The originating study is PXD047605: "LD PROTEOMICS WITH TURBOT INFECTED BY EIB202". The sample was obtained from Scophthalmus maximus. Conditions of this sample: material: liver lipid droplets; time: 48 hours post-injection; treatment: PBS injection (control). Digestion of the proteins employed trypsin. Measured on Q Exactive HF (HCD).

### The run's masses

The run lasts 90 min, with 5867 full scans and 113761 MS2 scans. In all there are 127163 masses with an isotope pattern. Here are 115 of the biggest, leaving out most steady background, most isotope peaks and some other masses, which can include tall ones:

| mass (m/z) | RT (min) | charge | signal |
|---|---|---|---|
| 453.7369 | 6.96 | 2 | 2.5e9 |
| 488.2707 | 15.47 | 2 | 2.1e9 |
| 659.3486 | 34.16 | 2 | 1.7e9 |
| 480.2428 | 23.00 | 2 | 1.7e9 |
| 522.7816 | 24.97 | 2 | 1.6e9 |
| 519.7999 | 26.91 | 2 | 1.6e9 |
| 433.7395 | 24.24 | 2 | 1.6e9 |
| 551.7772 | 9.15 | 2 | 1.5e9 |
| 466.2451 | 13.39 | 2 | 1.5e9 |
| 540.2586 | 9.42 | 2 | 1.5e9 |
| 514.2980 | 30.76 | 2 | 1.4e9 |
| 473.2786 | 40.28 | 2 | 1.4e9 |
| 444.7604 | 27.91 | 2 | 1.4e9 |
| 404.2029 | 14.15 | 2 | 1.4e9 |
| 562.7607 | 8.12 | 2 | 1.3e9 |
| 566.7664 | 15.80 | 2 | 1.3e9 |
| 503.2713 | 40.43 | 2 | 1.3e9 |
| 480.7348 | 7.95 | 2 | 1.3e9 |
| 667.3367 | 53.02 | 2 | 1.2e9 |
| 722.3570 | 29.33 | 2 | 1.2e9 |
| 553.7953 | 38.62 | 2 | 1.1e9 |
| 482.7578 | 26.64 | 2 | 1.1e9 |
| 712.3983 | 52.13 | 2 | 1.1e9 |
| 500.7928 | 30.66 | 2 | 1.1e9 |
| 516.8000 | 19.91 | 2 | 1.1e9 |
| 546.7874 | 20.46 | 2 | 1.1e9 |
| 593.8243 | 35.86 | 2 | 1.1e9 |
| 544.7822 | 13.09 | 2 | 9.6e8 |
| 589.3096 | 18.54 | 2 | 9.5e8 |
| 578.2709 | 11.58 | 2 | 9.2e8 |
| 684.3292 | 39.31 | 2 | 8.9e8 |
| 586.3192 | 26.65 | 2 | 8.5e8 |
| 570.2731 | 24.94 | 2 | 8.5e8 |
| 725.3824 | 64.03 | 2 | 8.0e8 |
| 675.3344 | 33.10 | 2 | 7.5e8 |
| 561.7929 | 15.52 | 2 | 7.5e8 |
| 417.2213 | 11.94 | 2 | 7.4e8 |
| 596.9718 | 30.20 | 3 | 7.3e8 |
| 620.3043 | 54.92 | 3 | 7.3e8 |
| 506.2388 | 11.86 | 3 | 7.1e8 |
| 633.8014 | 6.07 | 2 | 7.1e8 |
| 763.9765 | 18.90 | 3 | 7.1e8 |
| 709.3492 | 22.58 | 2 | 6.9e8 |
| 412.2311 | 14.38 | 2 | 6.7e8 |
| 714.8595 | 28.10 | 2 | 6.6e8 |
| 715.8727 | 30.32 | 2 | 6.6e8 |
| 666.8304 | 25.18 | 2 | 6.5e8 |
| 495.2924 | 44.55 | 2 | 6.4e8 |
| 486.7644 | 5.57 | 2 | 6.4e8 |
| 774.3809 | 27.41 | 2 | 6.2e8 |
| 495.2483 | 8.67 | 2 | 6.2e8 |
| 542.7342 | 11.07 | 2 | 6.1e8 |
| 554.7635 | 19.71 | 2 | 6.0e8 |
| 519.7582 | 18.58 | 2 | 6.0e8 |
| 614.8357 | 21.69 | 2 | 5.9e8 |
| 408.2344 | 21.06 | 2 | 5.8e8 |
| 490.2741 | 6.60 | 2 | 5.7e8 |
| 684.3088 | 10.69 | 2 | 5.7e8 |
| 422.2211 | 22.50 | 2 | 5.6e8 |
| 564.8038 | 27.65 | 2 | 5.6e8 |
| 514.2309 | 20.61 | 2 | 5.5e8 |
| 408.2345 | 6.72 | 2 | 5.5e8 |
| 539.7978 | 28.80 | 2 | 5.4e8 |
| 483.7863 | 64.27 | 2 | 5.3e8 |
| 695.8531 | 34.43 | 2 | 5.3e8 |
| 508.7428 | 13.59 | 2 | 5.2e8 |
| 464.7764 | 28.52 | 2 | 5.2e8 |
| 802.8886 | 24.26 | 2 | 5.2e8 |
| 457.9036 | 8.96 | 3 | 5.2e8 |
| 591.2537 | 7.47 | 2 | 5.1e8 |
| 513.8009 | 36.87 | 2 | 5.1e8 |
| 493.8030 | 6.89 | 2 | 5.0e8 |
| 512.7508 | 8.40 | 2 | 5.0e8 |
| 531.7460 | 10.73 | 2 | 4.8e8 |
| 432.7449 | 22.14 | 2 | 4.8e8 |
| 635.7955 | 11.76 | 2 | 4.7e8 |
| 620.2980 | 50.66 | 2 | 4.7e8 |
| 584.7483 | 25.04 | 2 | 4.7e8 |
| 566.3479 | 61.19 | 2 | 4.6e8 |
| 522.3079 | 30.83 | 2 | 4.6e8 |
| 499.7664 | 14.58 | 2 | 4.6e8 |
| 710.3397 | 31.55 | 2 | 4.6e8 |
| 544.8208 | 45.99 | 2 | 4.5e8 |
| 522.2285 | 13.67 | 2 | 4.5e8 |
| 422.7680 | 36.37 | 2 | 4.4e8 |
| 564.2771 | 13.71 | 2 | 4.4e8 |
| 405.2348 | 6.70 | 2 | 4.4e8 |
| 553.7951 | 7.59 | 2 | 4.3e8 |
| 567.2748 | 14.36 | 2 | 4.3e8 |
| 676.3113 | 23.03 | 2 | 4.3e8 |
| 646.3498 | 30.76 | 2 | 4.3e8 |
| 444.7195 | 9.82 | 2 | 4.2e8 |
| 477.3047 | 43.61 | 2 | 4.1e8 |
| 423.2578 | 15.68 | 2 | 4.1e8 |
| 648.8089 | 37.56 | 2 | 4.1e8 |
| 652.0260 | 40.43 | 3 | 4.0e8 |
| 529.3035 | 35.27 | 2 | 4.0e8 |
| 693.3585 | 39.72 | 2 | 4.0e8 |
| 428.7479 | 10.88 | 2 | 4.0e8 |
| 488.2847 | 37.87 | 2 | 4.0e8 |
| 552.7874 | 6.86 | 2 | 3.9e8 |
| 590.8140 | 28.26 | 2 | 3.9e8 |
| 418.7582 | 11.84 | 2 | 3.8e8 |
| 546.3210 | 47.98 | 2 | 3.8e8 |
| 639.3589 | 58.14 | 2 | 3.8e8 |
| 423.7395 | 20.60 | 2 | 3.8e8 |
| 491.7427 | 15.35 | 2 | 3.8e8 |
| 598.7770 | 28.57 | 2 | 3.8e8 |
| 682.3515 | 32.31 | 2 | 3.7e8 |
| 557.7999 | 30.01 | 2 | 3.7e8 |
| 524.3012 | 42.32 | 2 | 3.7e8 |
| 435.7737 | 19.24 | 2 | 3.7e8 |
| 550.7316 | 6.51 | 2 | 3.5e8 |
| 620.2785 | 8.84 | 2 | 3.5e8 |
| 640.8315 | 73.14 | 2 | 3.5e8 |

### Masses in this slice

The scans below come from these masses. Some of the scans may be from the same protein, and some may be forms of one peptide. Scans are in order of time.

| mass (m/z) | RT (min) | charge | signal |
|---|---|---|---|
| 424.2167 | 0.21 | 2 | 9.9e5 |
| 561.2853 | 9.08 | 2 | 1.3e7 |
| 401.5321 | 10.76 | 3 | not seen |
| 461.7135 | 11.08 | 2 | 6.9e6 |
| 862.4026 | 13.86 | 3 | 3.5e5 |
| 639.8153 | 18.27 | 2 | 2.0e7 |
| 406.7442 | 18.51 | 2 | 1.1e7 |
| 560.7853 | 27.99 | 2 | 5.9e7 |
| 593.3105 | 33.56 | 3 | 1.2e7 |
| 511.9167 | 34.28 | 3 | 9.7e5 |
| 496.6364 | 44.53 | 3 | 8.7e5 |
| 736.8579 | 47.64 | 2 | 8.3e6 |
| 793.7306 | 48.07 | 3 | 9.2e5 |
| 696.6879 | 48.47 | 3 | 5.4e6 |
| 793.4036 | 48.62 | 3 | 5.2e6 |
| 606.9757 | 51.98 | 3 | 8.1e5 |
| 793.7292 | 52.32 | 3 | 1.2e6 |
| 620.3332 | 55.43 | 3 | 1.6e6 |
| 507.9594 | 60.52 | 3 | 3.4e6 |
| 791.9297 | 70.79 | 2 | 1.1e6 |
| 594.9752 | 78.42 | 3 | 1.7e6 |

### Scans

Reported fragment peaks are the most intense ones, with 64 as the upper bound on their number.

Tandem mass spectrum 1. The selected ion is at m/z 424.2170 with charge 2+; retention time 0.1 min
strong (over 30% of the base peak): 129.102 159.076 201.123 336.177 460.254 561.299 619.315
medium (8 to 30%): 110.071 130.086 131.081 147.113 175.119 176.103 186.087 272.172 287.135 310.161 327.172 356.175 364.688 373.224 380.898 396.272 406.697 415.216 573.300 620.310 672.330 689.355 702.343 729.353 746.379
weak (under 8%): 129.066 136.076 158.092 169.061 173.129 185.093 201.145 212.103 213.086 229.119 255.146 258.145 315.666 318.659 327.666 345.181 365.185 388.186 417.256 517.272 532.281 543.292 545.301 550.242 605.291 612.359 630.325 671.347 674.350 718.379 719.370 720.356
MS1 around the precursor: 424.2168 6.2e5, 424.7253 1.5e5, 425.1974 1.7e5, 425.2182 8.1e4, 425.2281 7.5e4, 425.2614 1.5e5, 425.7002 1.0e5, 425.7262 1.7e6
Proposed sequence: TGQTSTPR
Certainty: confident
Ion assignments:
m/z 131.081: a2
m/z 158.092: y1-17
m/z 159.076: b2
m/z 175.119: y1
m/z 186.087: int. GQ
m/z 255.146: y2-17
m/z 272.172: y2
m/z 287.135: b3
m/z 336.177: y6-18(2+)
m/z 345.181: y6(2+)
m/z 364.688: y7-18(2+)
m/z 388.186: b4
m/z 415.216: prec-18(2+)
m/z 460.254: y4
m/z 543.292: y5-18
m/z 561.299: y5
m/z 671.347: y6-18
m/z 672.330: y6-17
m/z 689.355: y6
m/z 729.353: y7-17
m/z 746.379: y7

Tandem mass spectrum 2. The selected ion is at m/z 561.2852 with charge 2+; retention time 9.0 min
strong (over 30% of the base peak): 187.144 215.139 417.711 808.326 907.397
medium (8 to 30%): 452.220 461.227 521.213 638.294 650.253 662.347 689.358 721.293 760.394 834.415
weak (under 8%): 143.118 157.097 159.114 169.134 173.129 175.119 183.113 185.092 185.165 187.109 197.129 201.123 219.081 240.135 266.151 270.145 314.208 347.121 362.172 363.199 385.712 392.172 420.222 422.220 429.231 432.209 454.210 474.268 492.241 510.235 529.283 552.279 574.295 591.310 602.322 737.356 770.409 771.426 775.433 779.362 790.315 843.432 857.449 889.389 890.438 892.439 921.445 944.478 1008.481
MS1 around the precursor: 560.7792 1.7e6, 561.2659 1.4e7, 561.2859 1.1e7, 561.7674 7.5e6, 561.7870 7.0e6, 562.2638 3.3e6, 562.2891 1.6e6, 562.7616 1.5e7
Proposed sequence: LSSPVQM[Oxidation]TSR
Certainty: confident
Ion assignments:
m/z 173.129: a2
m/z 175.119: y1
m/z 183.113: b2-18
m/z 201.123: b2
m/z 270.145: b3-18
m/z 363.199: y3
m/z 385.712: y7-64(2+)
m/z 417.711: y7(2+)
m/z 429.231: y8-64(2+)
m/z 452.220: y8-18(2+)
m/z 461.227: y8(2+)
m/z 510.235: y4
m/z 529.283: prec-64(2+)
m/z 552.279: prec-18(2+)
m/z 574.295: y5-64
m/z 638.294: y5
m/z 737.356: y6
m/z 834.415: y7
m/z 857.449: y8-64
m/z 921.445: y8
m/z 944.478: y9-64
m/z 1008.481: y9
Likely also present: TLVSAEEGC[Carbamidomethyl]R (2+), giving b2 215.139, b3 314.208, y3 392.172, y4 521.213, y5 650.253, y6 721.293, y7 808.326, y8 907.397

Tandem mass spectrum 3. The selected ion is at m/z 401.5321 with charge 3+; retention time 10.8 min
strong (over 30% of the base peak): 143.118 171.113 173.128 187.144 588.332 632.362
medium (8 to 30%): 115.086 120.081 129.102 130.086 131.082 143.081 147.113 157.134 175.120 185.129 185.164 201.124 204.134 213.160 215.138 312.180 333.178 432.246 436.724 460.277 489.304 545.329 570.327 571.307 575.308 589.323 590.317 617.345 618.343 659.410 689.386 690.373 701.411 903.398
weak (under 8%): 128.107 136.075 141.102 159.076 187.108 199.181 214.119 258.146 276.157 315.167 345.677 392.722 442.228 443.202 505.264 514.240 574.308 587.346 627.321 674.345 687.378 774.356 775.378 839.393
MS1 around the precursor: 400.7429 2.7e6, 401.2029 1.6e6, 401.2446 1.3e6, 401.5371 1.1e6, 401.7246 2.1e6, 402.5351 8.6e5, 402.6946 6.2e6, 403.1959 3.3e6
Proposed sequence: VTVEM[Oxidation]LSDHR
Certainty: probable
Ion assignments:
m/z 173.128: a2
m/z 175.120: y1
m/z 201.124: b2
m/z 312.180: y2
m/z 443.202: y7-18(2+)
m/z 514.240: y4
m/z 627.321: y5
m/z 774.356: y6
m/z 903.398: y7

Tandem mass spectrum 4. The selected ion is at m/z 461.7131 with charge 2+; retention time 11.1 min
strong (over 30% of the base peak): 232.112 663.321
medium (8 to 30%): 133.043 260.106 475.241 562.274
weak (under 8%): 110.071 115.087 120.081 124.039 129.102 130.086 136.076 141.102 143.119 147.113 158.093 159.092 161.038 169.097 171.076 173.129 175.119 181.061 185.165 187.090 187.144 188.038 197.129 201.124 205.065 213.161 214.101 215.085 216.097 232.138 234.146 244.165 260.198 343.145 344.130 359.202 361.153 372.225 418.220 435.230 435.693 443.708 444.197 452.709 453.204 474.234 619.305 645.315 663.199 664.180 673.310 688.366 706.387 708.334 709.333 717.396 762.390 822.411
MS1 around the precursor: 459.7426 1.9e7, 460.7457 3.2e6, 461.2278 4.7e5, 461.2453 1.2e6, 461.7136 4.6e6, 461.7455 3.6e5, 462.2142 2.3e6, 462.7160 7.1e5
Proposed sequence: C[Carbamidomethyl]VTSGWGR
Certainty: confident
Ion assignments:
m/z 133.043: a1
m/z 158.093: y1-17
m/z 159.092: imm W
m/z 173.129: int. VT-28
m/z 175.119: y1
m/z 201.124: int. VT
m/z 232.112: a2
m/z 232.138: y2
m/z 260.106: b2
m/z 343.145: b3-18
m/z 361.153: b3
m/z 418.220: y3
m/z 452.709: prec-18(2+)
m/z 453.204: prec-17(2+)
m/z 475.241: y4
m/z 562.274: y5
m/z 645.315: y6-18
m/z 663.321: y6
m/z 762.390: y7

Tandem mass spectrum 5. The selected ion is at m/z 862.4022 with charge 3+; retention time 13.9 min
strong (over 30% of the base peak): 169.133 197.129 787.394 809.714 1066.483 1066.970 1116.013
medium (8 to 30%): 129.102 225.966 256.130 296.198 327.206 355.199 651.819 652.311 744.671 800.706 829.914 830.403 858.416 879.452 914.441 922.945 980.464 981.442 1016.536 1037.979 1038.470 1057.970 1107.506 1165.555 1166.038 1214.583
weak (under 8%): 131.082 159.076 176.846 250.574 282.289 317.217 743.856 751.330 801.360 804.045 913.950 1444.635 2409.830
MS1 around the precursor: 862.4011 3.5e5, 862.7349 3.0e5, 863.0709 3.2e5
Proposed sequence: SAPVVGDDEGPTQNSDTKPGVTEER
Certainty: probable
Ion assignments:
m/z 131.082: a2
m/z 159.076: b2
m/z 169.133: int. PV-28
m/z 197.129: int. PV
m/z 256.130: b3
m/z 296.198: int. PVV
m/z 327.206: a4
m/z 355.199: b4
m/z 787.394: y7
m/z 809.714: y23(3+)
m/z 829.914: y15(2+)
m/z 858.416: y16(2+)
m/z 913.950: y17-18(2+)
m/z 914.441: y17-17(2+)
m/z 922.945: y17(2+)
m/z 980.464: y18(2+)
m/z 1016.536: y9
m/z 1037.979: y19(2+)
m/z 1057.970: y20-17(2+)
m/z 1066.483: y20(2+)
m/z 1107.506: b12-18
m/z 1116.013: y21(2+)
m/z 1165.555: y22(2+)

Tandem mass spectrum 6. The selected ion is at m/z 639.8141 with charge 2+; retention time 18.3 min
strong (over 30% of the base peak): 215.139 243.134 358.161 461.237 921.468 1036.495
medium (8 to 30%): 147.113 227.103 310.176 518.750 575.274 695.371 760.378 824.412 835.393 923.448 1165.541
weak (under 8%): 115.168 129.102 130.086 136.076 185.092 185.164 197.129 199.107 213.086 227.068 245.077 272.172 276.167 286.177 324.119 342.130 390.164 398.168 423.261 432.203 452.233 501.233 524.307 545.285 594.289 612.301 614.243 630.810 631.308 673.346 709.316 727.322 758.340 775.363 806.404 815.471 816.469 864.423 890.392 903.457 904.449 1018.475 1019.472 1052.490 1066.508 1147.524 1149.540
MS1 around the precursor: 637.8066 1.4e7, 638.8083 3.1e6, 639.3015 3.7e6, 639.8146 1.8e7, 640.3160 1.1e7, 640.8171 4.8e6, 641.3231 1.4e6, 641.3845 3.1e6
Proposed sequence: LEDPEGNTLYK
Certainty: confident
Ion assignments:
m/z 129.102: y1-18
m/z 130.086: y1-17
m/z 136.076: imm Y
m/z 147.113: y1
m/z 185.092: int. DP-28
m/z 199.107: int. PE-28
m/z 213.086: int. DP
m/z 215.139: a2
m/z 227.068: int. ED-18
m/z 227.103: int. PE
m/z 243.134: b2
m/z 245.077: int. ED
m/z 310.176: y2
m/z 324.119: int. EDP-18
m/z 342.130: int. EDP
m/z 358.161: b3
m/z 398.168: int. PEGN
m/z 423.261: y3
m/z 452.233: y8-18(2+)
m/z 461.237: y8(2+)
m/z 518.750: y9(2+)
m/z 524.307: y4
m/z 612.301: int. PEGNTL
m/z 630.810: prec-18(2+)
m/z 631.308: prec-18(2+) 13C
m/z 695.371: y6
m/z 806.404: y7-18
m/z 824.412: y7
m/z 903.457: y8-18
m/z 904.449: y8-17
m/z 921.468: y8
m/z 1018.475: y9-18
m/z 1019.472: y9-17
m/z 1036.495: y9
m/z 1147.524: y10-18
m/z 1165.541: y10
Likely also present: GAPEYSQLC[Carbamidomethyl]PR (2+), giving y2 272.172, y3 432.203, y4 545.285, y5 673.346, y6 760.378, y9 1149.540

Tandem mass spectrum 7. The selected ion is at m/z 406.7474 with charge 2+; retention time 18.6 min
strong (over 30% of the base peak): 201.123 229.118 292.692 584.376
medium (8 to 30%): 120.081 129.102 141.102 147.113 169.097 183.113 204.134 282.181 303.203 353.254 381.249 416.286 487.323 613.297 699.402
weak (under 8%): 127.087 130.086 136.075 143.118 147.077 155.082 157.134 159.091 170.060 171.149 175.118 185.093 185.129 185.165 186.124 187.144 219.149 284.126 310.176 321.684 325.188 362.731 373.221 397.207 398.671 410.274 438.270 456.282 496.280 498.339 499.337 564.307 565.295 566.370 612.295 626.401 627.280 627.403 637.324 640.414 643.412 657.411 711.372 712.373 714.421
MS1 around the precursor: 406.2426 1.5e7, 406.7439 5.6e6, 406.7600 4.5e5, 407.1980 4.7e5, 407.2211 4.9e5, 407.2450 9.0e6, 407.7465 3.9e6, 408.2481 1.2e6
Proposed sequence: LDPALVGK
Certainty: confident
Ion assignments:
m/z 129.102: y1-18
m/z 130.086: y1-17
m/z 141.102: int. PA-28
m/z 147.113: y1
m/z 157.134: int. AL-28
m/z 169.097: int. PA
m/z 185.129: int. AL
m/z 186.124: y2-18
m/z 201.123: a2
m/z 204.134: y2
m/z 229.118: b2
m/z 282.181: int. PAL
m/z 284.126: int. DPA
m/z 292.692: y6(2+)
m/z 303.203: y3
m/z 381.249: int. PALV
m/z 397.207: b4
m/z 416.286: y4
m/z 438.270: int. PALVG
m/z 487.323: y5
m/z 584.376: y6
m/z 699.402: y7

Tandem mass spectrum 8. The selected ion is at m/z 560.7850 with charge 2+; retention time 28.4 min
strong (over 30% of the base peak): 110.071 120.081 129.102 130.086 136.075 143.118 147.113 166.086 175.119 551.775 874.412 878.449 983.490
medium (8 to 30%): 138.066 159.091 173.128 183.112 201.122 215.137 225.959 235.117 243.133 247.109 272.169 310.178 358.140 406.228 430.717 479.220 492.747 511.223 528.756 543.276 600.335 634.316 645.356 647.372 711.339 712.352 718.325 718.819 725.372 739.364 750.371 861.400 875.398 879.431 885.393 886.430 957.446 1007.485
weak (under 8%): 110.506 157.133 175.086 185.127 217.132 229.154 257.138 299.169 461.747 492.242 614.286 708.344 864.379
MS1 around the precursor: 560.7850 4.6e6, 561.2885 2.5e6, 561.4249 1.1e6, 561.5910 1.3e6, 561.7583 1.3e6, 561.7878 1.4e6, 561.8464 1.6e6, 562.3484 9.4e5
Proposed sequence: HPFFWTSAK
Certainty: likely
Ion assignments:
m/z 110.071: imm H
m/z 120.081: imm F
m/z 129.102: y1-18
m/z 130.086: y1-17
m/z 147.113: y1
m/z 159.091: imm W
m/z 201.122: y2-17
m/z 235.117: b2
m/z 406.228: y4
m/z 492.242: y8(2+)
m/z 492.747: y8(2+) 13C
m/z 551.775: prec-18(2+)
m/z 739.364: y6
m/z 885.393: b7-18
m/z 886.430: y7
m/z 983.490: y8

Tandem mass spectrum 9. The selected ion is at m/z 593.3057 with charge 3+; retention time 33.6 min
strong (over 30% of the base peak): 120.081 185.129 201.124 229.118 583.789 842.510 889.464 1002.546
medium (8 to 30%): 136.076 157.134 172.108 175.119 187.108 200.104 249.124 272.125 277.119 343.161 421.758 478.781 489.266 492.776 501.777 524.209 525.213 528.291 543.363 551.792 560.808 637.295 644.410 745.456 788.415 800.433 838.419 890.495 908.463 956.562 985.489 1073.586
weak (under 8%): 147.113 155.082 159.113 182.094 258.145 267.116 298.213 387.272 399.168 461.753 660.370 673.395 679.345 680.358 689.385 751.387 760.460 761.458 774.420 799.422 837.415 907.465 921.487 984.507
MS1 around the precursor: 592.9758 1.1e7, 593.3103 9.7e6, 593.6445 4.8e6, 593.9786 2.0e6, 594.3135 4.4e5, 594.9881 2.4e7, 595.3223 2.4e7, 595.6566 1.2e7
Proposed sequence: VSPVC[Carbamidomethyl]LASSSTSIPSGTK
Certainty: possible
Ion assignments:
m/z 147.113: y1
m/z 159.113: a2
m/z 187.108: b2
m/z 489.266: y5
m/z 689.385: y7
Likely also present: QAFSLIDM[Oxidation]SR (2+), giving y1 175.119, b2 200.104, y4 524.209, y5 637.295, b6 660.370, y7 837.415

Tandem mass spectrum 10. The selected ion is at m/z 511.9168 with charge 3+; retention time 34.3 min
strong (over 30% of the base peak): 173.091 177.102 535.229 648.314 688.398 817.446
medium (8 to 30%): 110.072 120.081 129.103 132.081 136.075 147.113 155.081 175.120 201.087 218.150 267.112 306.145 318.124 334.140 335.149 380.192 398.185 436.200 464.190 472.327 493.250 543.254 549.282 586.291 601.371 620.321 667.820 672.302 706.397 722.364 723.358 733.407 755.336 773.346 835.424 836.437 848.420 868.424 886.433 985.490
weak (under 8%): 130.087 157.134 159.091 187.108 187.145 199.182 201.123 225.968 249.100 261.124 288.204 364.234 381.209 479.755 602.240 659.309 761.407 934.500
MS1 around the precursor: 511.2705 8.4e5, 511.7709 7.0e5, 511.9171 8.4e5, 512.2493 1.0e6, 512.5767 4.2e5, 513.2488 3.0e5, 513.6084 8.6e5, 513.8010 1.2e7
Proposed sequence: EHLYETLLAEC[Carbamidomethyl]R
Certainty: confident
Ion assignments:
m/z 110.072: imm H
m/z 136.075: imm Y
m/z 175.120: y1
m/z 249.100: b2-18
m/z 267.112: b2
m/z 318.124: y2-17
m/z 335.149: y2
m/z 380.192: b3
m/z 381.209: y6(2+)
m/z 464.190: y3
m/z 535.229: y4
m/z 543.254: b4
m/z 648.314: y5
m/z 672.302: b5
m/z 755.336: b6-18
m/z 761.407: y6
m/z 773.346: b6
m/z 868.424: b7-18
m/z 886.433: b7
Likely also present: AEYWHDIALTC[Carbamidomethyl]R (3+), giving b2 201.087, y3 436.200, y4 549.282, y5 620.321, y6 733.407, y8 985.490

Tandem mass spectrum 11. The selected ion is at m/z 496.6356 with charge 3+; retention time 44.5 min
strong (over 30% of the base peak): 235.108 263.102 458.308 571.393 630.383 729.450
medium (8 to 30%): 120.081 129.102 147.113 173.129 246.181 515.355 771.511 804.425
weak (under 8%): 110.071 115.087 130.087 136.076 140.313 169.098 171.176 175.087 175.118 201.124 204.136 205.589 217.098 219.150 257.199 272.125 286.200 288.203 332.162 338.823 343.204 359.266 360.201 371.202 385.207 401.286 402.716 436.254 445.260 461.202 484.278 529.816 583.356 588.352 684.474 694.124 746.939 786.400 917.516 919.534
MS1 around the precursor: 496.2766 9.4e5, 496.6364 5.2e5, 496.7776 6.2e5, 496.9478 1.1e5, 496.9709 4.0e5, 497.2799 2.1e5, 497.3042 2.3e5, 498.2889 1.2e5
Proposed sequence: KKPYAESILGLLR
Certainty: confident
Ion assignments:
m/z 129.102: b2(2+)
m/z 136.076: imm Y
m/z 175.118: y1
m/z 257.199: b2
m/z 286.200: y5(2+)
m/z 288.203: y2
m/z 332.162: int. PYA
m/z 401.286: y3
m/z 402.716: b7(2+)
m/z 458.308: y4
m/z 461.202: int. PYAE
m/z 571.393: y5
m/z 588.352: b5
m/z 684.474: y6
m/z 771.511: y7
m/z 804.425: b7
m/z 917.516: b8
Likely also present: DFVDGVLVK (2+), giving y1 147.113, y2 246.181, b2 263.102, y3 359.266, y5 515.355, y6 630.383, y7 729.450

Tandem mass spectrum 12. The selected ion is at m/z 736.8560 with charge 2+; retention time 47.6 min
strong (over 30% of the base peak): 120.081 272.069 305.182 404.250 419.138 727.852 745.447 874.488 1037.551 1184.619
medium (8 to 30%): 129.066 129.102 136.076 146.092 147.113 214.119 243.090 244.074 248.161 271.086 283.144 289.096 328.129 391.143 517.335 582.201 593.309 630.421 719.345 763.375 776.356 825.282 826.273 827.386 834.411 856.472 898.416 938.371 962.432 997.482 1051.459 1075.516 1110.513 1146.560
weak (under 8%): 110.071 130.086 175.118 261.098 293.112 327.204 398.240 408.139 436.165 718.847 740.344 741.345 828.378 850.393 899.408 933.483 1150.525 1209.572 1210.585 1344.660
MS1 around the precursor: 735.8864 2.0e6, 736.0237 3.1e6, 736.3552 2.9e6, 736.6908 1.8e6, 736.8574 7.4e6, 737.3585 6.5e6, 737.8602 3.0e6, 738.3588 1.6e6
Proposed sequence: QC[Carbamidomethyl]FYEDIIVGTK
Certainty: confident
Ion assignments:
m/z 120.081: imm F
m/z 129.102: y1-18
m/z 130.086: y1-17
m/z 136.076: imm Y
m/z 147.113: y1
m/z 248.161: y2
m/z 261.098: a2
m/z 271.086: b2-18
m/z 272.069: b2-17
m/z 289.096: b2
m/z 293.112: int. YE
m/z 305.182: y3
m/z 404.250: y4
m/z 408.139: int. YED
m/z 419.138: b3-17
m/z 436.165: b3
m/z 517.335: y5
m/z 582.201: b4-17
m/z 630.421: y6
m/z 727.852: prec-18(2+)
m/z 745.447: y7
m/z 825.282: b6-18
m/z 826.273: b6-17
m/z 856.472: y8-18
m/z 874.488: y8
m/z 938.371: b7-18
m/z 1037.551: y9
m/z 1051.459: b8-18
m/z 1150.525: b9-18
m/z 1184.619: y10
m/z 1344.660: y11
Likely also present: YGVQVTDSPYVVASM[Oxidation]GIM[Oxidation]TR (3+), giving y1 175.118, y5 593.309, y6 740.344, b8 850.393, y8 898.416, y9 997.482, b10 1110.513, b11 1209.572

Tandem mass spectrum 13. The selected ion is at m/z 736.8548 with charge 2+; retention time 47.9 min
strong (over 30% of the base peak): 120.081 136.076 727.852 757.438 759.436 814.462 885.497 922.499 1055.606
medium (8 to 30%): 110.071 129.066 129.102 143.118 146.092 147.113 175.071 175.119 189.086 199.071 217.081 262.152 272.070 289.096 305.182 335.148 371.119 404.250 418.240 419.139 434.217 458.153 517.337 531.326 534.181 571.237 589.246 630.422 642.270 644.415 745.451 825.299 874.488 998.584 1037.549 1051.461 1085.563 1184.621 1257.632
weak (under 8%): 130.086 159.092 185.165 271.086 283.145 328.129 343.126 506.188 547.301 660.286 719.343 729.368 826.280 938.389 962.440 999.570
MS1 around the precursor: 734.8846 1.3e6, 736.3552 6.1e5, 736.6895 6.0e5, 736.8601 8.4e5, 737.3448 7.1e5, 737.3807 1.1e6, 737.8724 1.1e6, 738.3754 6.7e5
Same precursor as scan 12 and at about the same time. The peaks in common include scan 12's y3, y4, y5, y6, y7, y8, y9 and y10.
Proposed sequence: QC[Carbamidomethyl]FYEDIIVGTK
Certainty: confident
Ion assignments:
m/z 120.081: imm F
m/z 129.102: y1-18
m/z 130.086: y1-17
m/z 136.076: imm Y
m/z 147.113: y1
m/z 271.086: b2-18
m/z 272.070: b2-17
m/z 289.096: b2
m/z 305.182: y3
m/z 404.250: y4
m/z 419.139: b3-17
m/z 517.337: y5
m/z 630.422: y6
m/z 727.852: prec-18(2+)
m/z 745.451: y7
m/z 874.488: y8
m/z 1037.549: y9
m/z 1051.461: b8-18
m/z 1184.621: y10

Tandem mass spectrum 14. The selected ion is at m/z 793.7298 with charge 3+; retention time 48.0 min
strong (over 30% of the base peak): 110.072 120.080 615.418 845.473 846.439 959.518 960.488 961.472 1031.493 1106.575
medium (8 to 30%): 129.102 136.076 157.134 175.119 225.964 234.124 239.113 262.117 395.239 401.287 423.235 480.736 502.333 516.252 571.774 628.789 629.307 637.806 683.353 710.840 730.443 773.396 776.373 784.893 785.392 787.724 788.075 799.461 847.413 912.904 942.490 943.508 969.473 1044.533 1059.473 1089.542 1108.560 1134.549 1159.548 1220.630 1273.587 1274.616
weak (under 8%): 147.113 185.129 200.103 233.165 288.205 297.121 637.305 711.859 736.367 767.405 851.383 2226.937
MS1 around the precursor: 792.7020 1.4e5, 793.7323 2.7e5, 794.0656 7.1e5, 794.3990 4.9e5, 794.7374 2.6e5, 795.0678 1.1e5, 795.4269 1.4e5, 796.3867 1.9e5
Proposed sequence: AITHPYYNAQNFNN[Deamidated]DITLLR
Certainty: confident
Ion assignments:
m/z 110.072: imm H
m/z 120.080: imm F
m/z 136.076: imm Y
m/z 157.134: a2
m/z 175.119: y1
m/z 185.129: b2
m/z 200.103: int. AQ
m/z 234.124: int. NF-28
m/z 239.113: int. TH
m/z 262.117: int. NF
m/z 288.205: y2
m/z 395.239: a4
m/z 401.287: y3
m/z 423.235: b4
m/z 480.736: b8(2+)
m/z 502.333: y4
m/z 516.252: b9(2+)
m/z 571.774: b10-17(2+)
m/z 615.418: y5
m/z 628.789: b11-17(2+)
m/z 637.305: b11(2+)
m/z 637.806: b11(2+) 13C
m/z 683.353: b6
m/z 710.840: b12(2+)
m/z 730.443: y6
m/z 787.724: prec-18(3+)
m/z 845.473: y7
m/z 942.490: y8-17
m/z 959.518: y8
m/z 1031.493: b9
m/z 1106.575: y9
m/z 1159.548: b10
m/z 1220.630: y10
m/z 1273.587: b11

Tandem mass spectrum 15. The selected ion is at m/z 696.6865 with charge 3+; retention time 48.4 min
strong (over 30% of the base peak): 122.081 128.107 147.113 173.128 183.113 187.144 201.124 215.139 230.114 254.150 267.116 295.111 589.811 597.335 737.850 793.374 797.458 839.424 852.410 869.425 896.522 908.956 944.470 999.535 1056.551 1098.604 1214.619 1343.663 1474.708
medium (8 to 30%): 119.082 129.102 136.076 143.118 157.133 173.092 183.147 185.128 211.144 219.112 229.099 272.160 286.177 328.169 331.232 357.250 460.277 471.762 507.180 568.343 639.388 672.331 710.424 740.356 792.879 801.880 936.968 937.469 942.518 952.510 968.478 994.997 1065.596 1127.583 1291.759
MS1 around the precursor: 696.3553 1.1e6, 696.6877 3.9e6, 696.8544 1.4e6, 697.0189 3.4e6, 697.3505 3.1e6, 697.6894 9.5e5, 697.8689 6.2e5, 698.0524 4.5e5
Proposed sequence: VTALTQMESAC[Carbamidomethyl]VSIHEALK
Certainty: confident
Ion assignments:
m/z 129.102: y1-18
m/z 147.113: y1
m/z 157.133: int. AL-28
m/z 173.092: int. TA
m/z 173.128: a2
m/z 183.113: b2-18
m/z 185.128: int. AL
m/z 187.144: int. LT-28
m/z 201.124: b2
m/z 215.139: int. LT
m/z 230.114: int. TQ
m/z 254.150: b3-18
m/z 272.160: b3
m/z 286.177: int. TAL
m/z 331.232: y3
m/z 460.277: y4
m/z 597.335: y5
m/z 672.331: y12(2+)
m/z 710.424: y6
m/z 737.850: y13(2+)
m/z 792.879: y14-18(2+)
m/z 793.374: y14-17(2+)
m/z 797.458: y7
m/z 801.880: y14(2+)
m/z 852.410: y15(2+)
m/z 896.522: y8
m/z 908.956: y16(2+)
m/z 944.470: y17(2+)
m/z 994.997: y18(2+)
m/z 1056.551: y9
m/z 1127.583: y10
m/z 1214.619: y11
m/z 1343.663: y12
m/z 1474.708: y13

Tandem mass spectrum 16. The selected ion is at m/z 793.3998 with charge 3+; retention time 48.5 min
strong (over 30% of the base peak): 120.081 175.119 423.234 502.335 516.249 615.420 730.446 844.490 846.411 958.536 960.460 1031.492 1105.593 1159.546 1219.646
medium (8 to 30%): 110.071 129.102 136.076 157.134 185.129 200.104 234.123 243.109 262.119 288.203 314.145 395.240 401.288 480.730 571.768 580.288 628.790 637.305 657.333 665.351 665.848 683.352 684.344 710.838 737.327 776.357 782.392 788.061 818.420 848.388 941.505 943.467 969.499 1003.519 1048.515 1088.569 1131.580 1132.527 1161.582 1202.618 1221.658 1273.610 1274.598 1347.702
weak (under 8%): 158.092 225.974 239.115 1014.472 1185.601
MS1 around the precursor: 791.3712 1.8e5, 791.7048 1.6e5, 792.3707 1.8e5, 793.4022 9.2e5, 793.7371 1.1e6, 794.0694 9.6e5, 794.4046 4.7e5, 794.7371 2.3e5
Compared with scan 14, the neutral mass is about 0.99 Da lighter. The peaks in common include scan 14's b11(2+), b12(2+), y1, y2, y3, y4, y5 and y6. Moved by the same mass: that scan's y7 to 844.490, y8 to 958.536, y9 to 1105.593, y10 to 1219.646.
Proposed sequence: AITHPYYNAQNFNNDITLLR
Certainty: confident
Ion assignments:
m/z 110.071: imm H
m/z 120.081: imm F
m/z 136.076: imm Y
m/z 157.134: a2
m/z 158.092: y1-17
m/z 175.119: y1
m/z 185.129: b2
m/z 200.104: int. AQ
m/z 234.123: int. NF-28
m/z 239.115: int. TH
m/z 243.109: int. QN
m/z 262.119: int. NF
m/z 288.203: y2
m/z 314.145: int. NAQ
m/z 395.240: a4
m/z 401.288: y3
m/z 423.234: b4
m/z 480.730: b8(2+)
m/z 502.335: y4
m/z 516.249: b9(2+)
m/z 571.768: b10-17(2+)
m/z 580.288: b10(2+)
m/z 615.420: y5
m/z 628.790: b11-17(2+)
m/z 637.305: b11(2+)
m/z 665.848: y11-17(2+)
m/z 683.352: b6
m/z 710.838: b12(2+)
m/z 730.446: y6
m/z 737.327: int. PYYNAQ
m/z 818.420: a7
m/z 844.490: y7
m/z 846.411: b7
m/z 941.505: y8-17
m/z 958.536: y8
m/z 960.460: b8
m/z 1014.472: b9-17
m/z 1031.492: b9
m/z 1088.569: y9-17
m/z 1105.593: y9
m/z 1159.546: b10
m/z 1202.618: y10-17
m/z 1219.646: y10
m/z 1273.610: b11
m/z 1347.702: y11

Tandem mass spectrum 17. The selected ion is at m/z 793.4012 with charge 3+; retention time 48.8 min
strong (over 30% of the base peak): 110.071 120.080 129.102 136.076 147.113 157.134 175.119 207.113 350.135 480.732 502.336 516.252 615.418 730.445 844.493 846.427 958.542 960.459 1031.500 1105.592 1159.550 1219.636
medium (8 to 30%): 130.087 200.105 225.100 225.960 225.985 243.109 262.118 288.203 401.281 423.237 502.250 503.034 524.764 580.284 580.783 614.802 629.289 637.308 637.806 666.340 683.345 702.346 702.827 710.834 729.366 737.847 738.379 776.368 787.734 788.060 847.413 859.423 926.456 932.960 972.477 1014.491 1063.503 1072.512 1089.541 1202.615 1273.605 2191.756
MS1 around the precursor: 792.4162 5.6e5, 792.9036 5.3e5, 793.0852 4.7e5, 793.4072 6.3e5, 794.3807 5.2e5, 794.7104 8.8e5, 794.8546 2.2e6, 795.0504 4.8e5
The same precursor as scan 16 and at about the same time. Shared peaks include that scan's y3, y4, y5, y6, y7, y8, y9 and y10.
Proposed sequence: AITHPYYNAQNFNNDITLLR
Certainty: confident
Ion assignments:
m/z 110.071: imm H
m/z 120.080: imm F
m/z 136.076: imm Y
m/z 157.134: a2
m/z 175.119: y1
m/z 200.105: int. AQ
m/z 243.109: int. QN
m/z 262.118: int. NF
m/z 288.203: y2
m/z 401.281: y3
m/z 423.237: b4
m/z 480.732: b8(2+)
m/z 502.336: y4
m/z 516.252: b9(2+)
m/z 580.284: b10(2+)
m/z 580.783: b10(2+) 13C
m/z 615.418: y5
m/z 637.308: b11(2+)
m/z 637.806: b11(2+) 13C
m/z 683.345: b6
m/z 710.834: b12(2+)
m/z 730.445: y6
m/z 787.734: prec-17(3+)
m/z 844.493: y7
m/z 846.427: b7
m/z 958.542: y8
m/z 960.459: b8
m/z 1031.500: b9
m/z 1105.592: y9
m/z 1159.550: b10
m/z 1202.615: y10-17
m/z 1219.636: y10
m/z 1273.605: b11

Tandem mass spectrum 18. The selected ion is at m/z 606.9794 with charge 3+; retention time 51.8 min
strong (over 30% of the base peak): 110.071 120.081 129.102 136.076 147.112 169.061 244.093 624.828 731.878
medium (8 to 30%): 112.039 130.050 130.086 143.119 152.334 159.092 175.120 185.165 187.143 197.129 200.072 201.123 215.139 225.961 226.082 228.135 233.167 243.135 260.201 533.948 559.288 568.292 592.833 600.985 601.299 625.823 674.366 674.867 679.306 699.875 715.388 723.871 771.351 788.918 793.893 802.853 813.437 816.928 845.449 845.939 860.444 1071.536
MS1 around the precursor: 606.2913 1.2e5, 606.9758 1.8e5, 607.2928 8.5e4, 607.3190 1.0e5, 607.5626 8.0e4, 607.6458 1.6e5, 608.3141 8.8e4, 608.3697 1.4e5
Proposed sequence: no reliable match

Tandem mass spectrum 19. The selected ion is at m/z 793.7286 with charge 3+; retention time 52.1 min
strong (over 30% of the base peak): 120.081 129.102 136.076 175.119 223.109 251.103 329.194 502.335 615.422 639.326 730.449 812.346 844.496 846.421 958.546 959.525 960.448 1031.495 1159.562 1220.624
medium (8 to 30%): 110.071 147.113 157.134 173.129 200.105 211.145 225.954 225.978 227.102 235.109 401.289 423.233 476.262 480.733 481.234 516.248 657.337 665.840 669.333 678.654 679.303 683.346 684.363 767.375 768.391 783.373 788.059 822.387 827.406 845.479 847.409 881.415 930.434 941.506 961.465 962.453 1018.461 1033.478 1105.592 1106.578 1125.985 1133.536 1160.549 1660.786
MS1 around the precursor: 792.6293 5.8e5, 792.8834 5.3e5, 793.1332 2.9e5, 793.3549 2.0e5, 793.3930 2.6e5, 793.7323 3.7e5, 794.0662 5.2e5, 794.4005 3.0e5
Proposed sequence: AITHPYYNAQNFN[Deamidated]NDITLLR
Certainty: unlikely
Could also be: AITHPYYNAQN[Deamidated]FNNDITLLR [unlikely]; AITHPYYNAQNFNN[Deamidated]DITLLR [unlikely]
Ion assignments for the first candidate:
m/z 110.071: imm H
m/z 120.081: imm F
m/z 136.076: imm Y
m/z 157.134: a2
m/z 175.119: y1
m/z 200.105: int. AQ
m/z 401.289: y3
m/z 423.233: b4
m/z 480.733: b8(2+)
m/z 481.234: b8(2+) 13C
m/z 502.335: y4
m/z 516.248: b9(2+)
m/z 615.422: y5
m/z 665.840: y11-18(2+)
m/z 683.346: b6
m/z 730.449: y6
m/z 767.375: y13(2+)
m/z 788.059: prec-17(3+)
m/z 844.496: y7
m/z 846.421: b7
m/z 930.434: y15(2+)
m/z 941.506: y8-18
m/z 959.525: y8
m/z 960.448: b8
m/z 1031.495: b9
m/z 1106.578: y9
m/z 1159.562: b10
m/z 1220.624: y10

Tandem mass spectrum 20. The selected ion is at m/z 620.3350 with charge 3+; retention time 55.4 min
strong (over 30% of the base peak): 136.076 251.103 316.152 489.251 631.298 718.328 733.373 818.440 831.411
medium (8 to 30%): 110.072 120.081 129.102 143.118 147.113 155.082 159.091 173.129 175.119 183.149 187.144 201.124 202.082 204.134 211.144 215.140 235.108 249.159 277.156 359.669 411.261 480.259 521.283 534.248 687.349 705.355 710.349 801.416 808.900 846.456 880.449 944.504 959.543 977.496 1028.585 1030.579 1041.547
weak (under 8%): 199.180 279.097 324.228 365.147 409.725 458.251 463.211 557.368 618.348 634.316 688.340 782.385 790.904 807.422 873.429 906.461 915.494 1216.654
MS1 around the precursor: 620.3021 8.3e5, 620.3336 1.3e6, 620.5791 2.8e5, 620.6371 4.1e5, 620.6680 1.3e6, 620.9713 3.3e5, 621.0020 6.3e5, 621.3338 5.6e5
Proposed sequence: YLQQTALPLLSPAQC[Carbamidomethyl]R
Certainty: confident
Ion assignments:
m/z 136.076: imm Y
m/z 173.129: int. LS-28
m/z 175.119: y1
m/z 183.149: int. LP-28
m/z 201.124: int. LS
m/z 211.144: int. LP
m/z 249.159: a2
m/z 277.156: b2
m/z 316.152: y5(2+)
m/z 324.228: int. LPL
m/z 359.669: y6(2+)
m/z 411.261: int. PLLS
m/z 463.211: y3
m/z 521.283: y9(2+)
m/z 534.248: y4
m/z 631.298: y5
m/z 634.316: b5
m/z 687.349: b6-18
m/z 688.340: b6-17
m/z 705.355: b6
m/z 718.328: y6
m/z 801.416: b7-17
m/z 818.440: b7
m/z 831.411: y7
m/z 915.494: b8
m/z 944.504: y8
m/z 1028.585: b9
m/z 1041.547: y9

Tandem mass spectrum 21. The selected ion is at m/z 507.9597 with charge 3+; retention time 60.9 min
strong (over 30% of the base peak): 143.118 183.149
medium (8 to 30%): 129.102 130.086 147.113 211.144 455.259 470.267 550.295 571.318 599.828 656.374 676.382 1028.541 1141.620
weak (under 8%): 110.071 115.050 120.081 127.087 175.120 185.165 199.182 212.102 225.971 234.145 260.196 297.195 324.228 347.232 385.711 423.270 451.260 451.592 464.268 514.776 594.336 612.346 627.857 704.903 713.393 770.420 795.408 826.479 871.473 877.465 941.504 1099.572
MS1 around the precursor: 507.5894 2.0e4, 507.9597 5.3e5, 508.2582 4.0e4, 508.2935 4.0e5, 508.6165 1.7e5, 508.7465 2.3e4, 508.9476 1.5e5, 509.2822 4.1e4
Proposed sequence: unassigned

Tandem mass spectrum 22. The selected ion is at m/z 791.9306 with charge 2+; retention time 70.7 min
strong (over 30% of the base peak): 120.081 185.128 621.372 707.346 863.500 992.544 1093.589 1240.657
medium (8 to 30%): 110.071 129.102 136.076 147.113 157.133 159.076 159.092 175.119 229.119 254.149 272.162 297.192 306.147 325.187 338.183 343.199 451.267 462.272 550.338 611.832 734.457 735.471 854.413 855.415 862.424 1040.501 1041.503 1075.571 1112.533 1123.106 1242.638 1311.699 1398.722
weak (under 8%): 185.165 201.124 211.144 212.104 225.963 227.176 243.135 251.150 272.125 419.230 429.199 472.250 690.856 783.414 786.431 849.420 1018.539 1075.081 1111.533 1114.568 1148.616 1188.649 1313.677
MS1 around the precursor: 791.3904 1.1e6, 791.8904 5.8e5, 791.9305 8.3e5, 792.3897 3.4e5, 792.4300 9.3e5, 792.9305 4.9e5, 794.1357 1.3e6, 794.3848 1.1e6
Proposed sequence: LASAFTEELAVLYR
Certainty: confident
Ion assignments:
m/z 120.081: imm F
m/z 136.076: imm Y
m/z 157.133: a2
m/z 159.076: int. AS
m/z 175.119: y1
m/z 185.128: b2
m/z 243.135: int. EL
m/z 254.149: b3-18
m/z 272.162: b3
m/z 306.147: int. SAF
m/z 325.187: b4-18
m/z 338.183: y2
m/z 343.199: b4
m/z 451.267: y3
m/z 472.250: b5-18
m/z 550.338: y4
m/z 611.832: y10-18(2+)
m/z 621.372: y5
m/z 690.856: y12-18(2+)
m/z 734.457: y6
m/z 783.414: prec-17(2+)
m/z 863.500: y7
m/z 992.544: y8
m/z 1075.571: y9-18
m/z 1093.589: y9
m/z 1114.568: b11-18
m/z 1240.657: y10
m/z 1311.699: y11
m/z 1398.722: y12

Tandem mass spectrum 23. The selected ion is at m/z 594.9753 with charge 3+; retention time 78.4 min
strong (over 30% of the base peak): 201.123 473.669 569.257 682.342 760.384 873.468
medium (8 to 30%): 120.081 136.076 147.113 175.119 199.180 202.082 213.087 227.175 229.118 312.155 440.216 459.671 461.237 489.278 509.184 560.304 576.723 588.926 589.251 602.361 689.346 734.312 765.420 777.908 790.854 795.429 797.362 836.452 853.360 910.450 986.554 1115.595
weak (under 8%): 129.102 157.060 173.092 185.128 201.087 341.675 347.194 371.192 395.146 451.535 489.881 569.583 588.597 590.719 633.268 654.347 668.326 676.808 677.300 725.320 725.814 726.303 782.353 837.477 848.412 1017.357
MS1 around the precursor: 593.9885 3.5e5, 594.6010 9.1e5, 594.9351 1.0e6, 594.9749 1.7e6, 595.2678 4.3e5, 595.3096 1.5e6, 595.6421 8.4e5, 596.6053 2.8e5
Proposed sequence: DLPDVQELIAEVNAEK
Certainty: confident
Ion assignments:
m/z 129.102: y1-18
m/z 147.113: y1
m/z 173.092: int. AE-28
m/z 185.128: int. IA
m/z 199.180: int. LI-28
m/z 201.087: int. AE
m/z 201.123: a2
m/z 213.087: int. PD
m/z 227.175: int. LI
m/z 229.118: b2
m/z 312.155: int. PDV
m/z 347.194: y3
m/z 371.192: int. QEL
m/z 440.216: int. PDVQ
m/z 461.237: y4
m/z 560.304: y5
m/z 569.257: int. PDVQE
m/z 668.326: b6
m/z 682.342: int. PDVQEL
m/z 689.346: y6
m/z 760.384: y7
m/z 777.908: y14(2+)
m/z 797.362: b7
m/z 873.468: y8
m/z 910.450: b8
m/z 986.554: y9
m/z 1115.595: y10

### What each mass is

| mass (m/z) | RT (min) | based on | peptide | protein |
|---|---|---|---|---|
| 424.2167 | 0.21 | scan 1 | TGQTSTPR | Peptidase S1 domain-containing protein (A0A6A4TTA2) |
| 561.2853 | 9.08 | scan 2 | LSSPVQM[Oxidation]TSR | Peptidase S1 domain-containing protein (A0A6A4TTA2) |
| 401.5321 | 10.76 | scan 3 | VTVEM[Oxidation]LSDHR | SRP68 |
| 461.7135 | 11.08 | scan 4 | C[Carbamidomethyl]VTSGWGR | Peptidase S1 domain-containing protein (A0A6A4TTA2) |
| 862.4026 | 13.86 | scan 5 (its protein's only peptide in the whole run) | SAPVVGDDEGPTQNSDTKPGVTEER | Coiled-coil domain-containing protein R3HCC1L (A0A6A4SW08) (rests on one peptide) |
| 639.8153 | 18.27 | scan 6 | LEDPEGNTLYK | TMED7 |
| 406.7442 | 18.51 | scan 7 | LDPALVGK | SRP68 |
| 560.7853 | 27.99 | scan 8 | HPFFWTSAK (uncertain) | Uncharacterized protein (A0A8D3AIG8), if the peptide is right |
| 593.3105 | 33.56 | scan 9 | VSPVC[Carbamidomethyl]LASSSTSIPSGTK (uncertain) | Peptidase S1 domain-containing protein (A0A6A4TTA2), if the peptide is right |
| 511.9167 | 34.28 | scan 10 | EHLYETLLAEC[Carbamidomethyl]R | SRP68 |
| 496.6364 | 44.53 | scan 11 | KKPYAESILGLLR | Uncharacterized protein (A0A8D3AIG8) |
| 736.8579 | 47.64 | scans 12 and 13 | QC[Carbamidomethyl]FYEDIIVGTK | TMED7 |
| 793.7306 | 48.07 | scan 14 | AITHPYYNAQNFNN[Deamidated]DITLLR | Peptidase S1 domain-containing protein (A0A6A4TTA2) |
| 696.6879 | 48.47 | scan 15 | VTALTQMESAC[Carbamidomethyl]VSIHEALK | TMED7 |
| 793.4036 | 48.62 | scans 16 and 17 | AITHPYYNAQNFNNDITLLR | Peptidase S1 domain-containing protein (A0A6A4TTA2) |
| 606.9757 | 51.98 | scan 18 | not assigned | - |
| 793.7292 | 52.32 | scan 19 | AITHPYYNAQNFN[Deamidated]NDITLLR (site uncertain) | Peptidase S1 domain-containing protein (A0A6A4TTA2) |
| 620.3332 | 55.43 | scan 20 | YLQQTALPLLSPAQC[Carbamidomethyl]R | Peptidase S1 domain-containing protein (A0A6A4TTA2) |
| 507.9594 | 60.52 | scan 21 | not assigned | - |
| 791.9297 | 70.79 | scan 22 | LASAFTEELAVLYR | SRP68 |
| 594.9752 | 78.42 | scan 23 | DLPDVQELIAEVNAEK | SRP68 |

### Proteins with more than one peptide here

- Scans 1, 2, 4, 14, 16, 17, 19 and 20: 5 peptides of Peptidase S1 domain-containing protein (F2P81_001811, A0A6A4TTA2). These scans cover residues 586-615 and 634-665 of its 742 residues. Scan 9 may belong here too.
- Scans 3, 7, 10, 22 and 23: 5 peptides of Signal recognition particle subunit SRP68 (SRP68, A0A8D3C8E9). These scans cover residues 113-122, 221-234, 333-344, 507-522 and 556-563 of its 620 residues.
- Scans 6, 12, 13 and 15: 3 peptides of Transmembrane emp24 domain-containing protein 7 (TMED7, A0A8D2ZGD1). These scans cover residues 39-50, 69-79 and 133-151 of its 216 residues.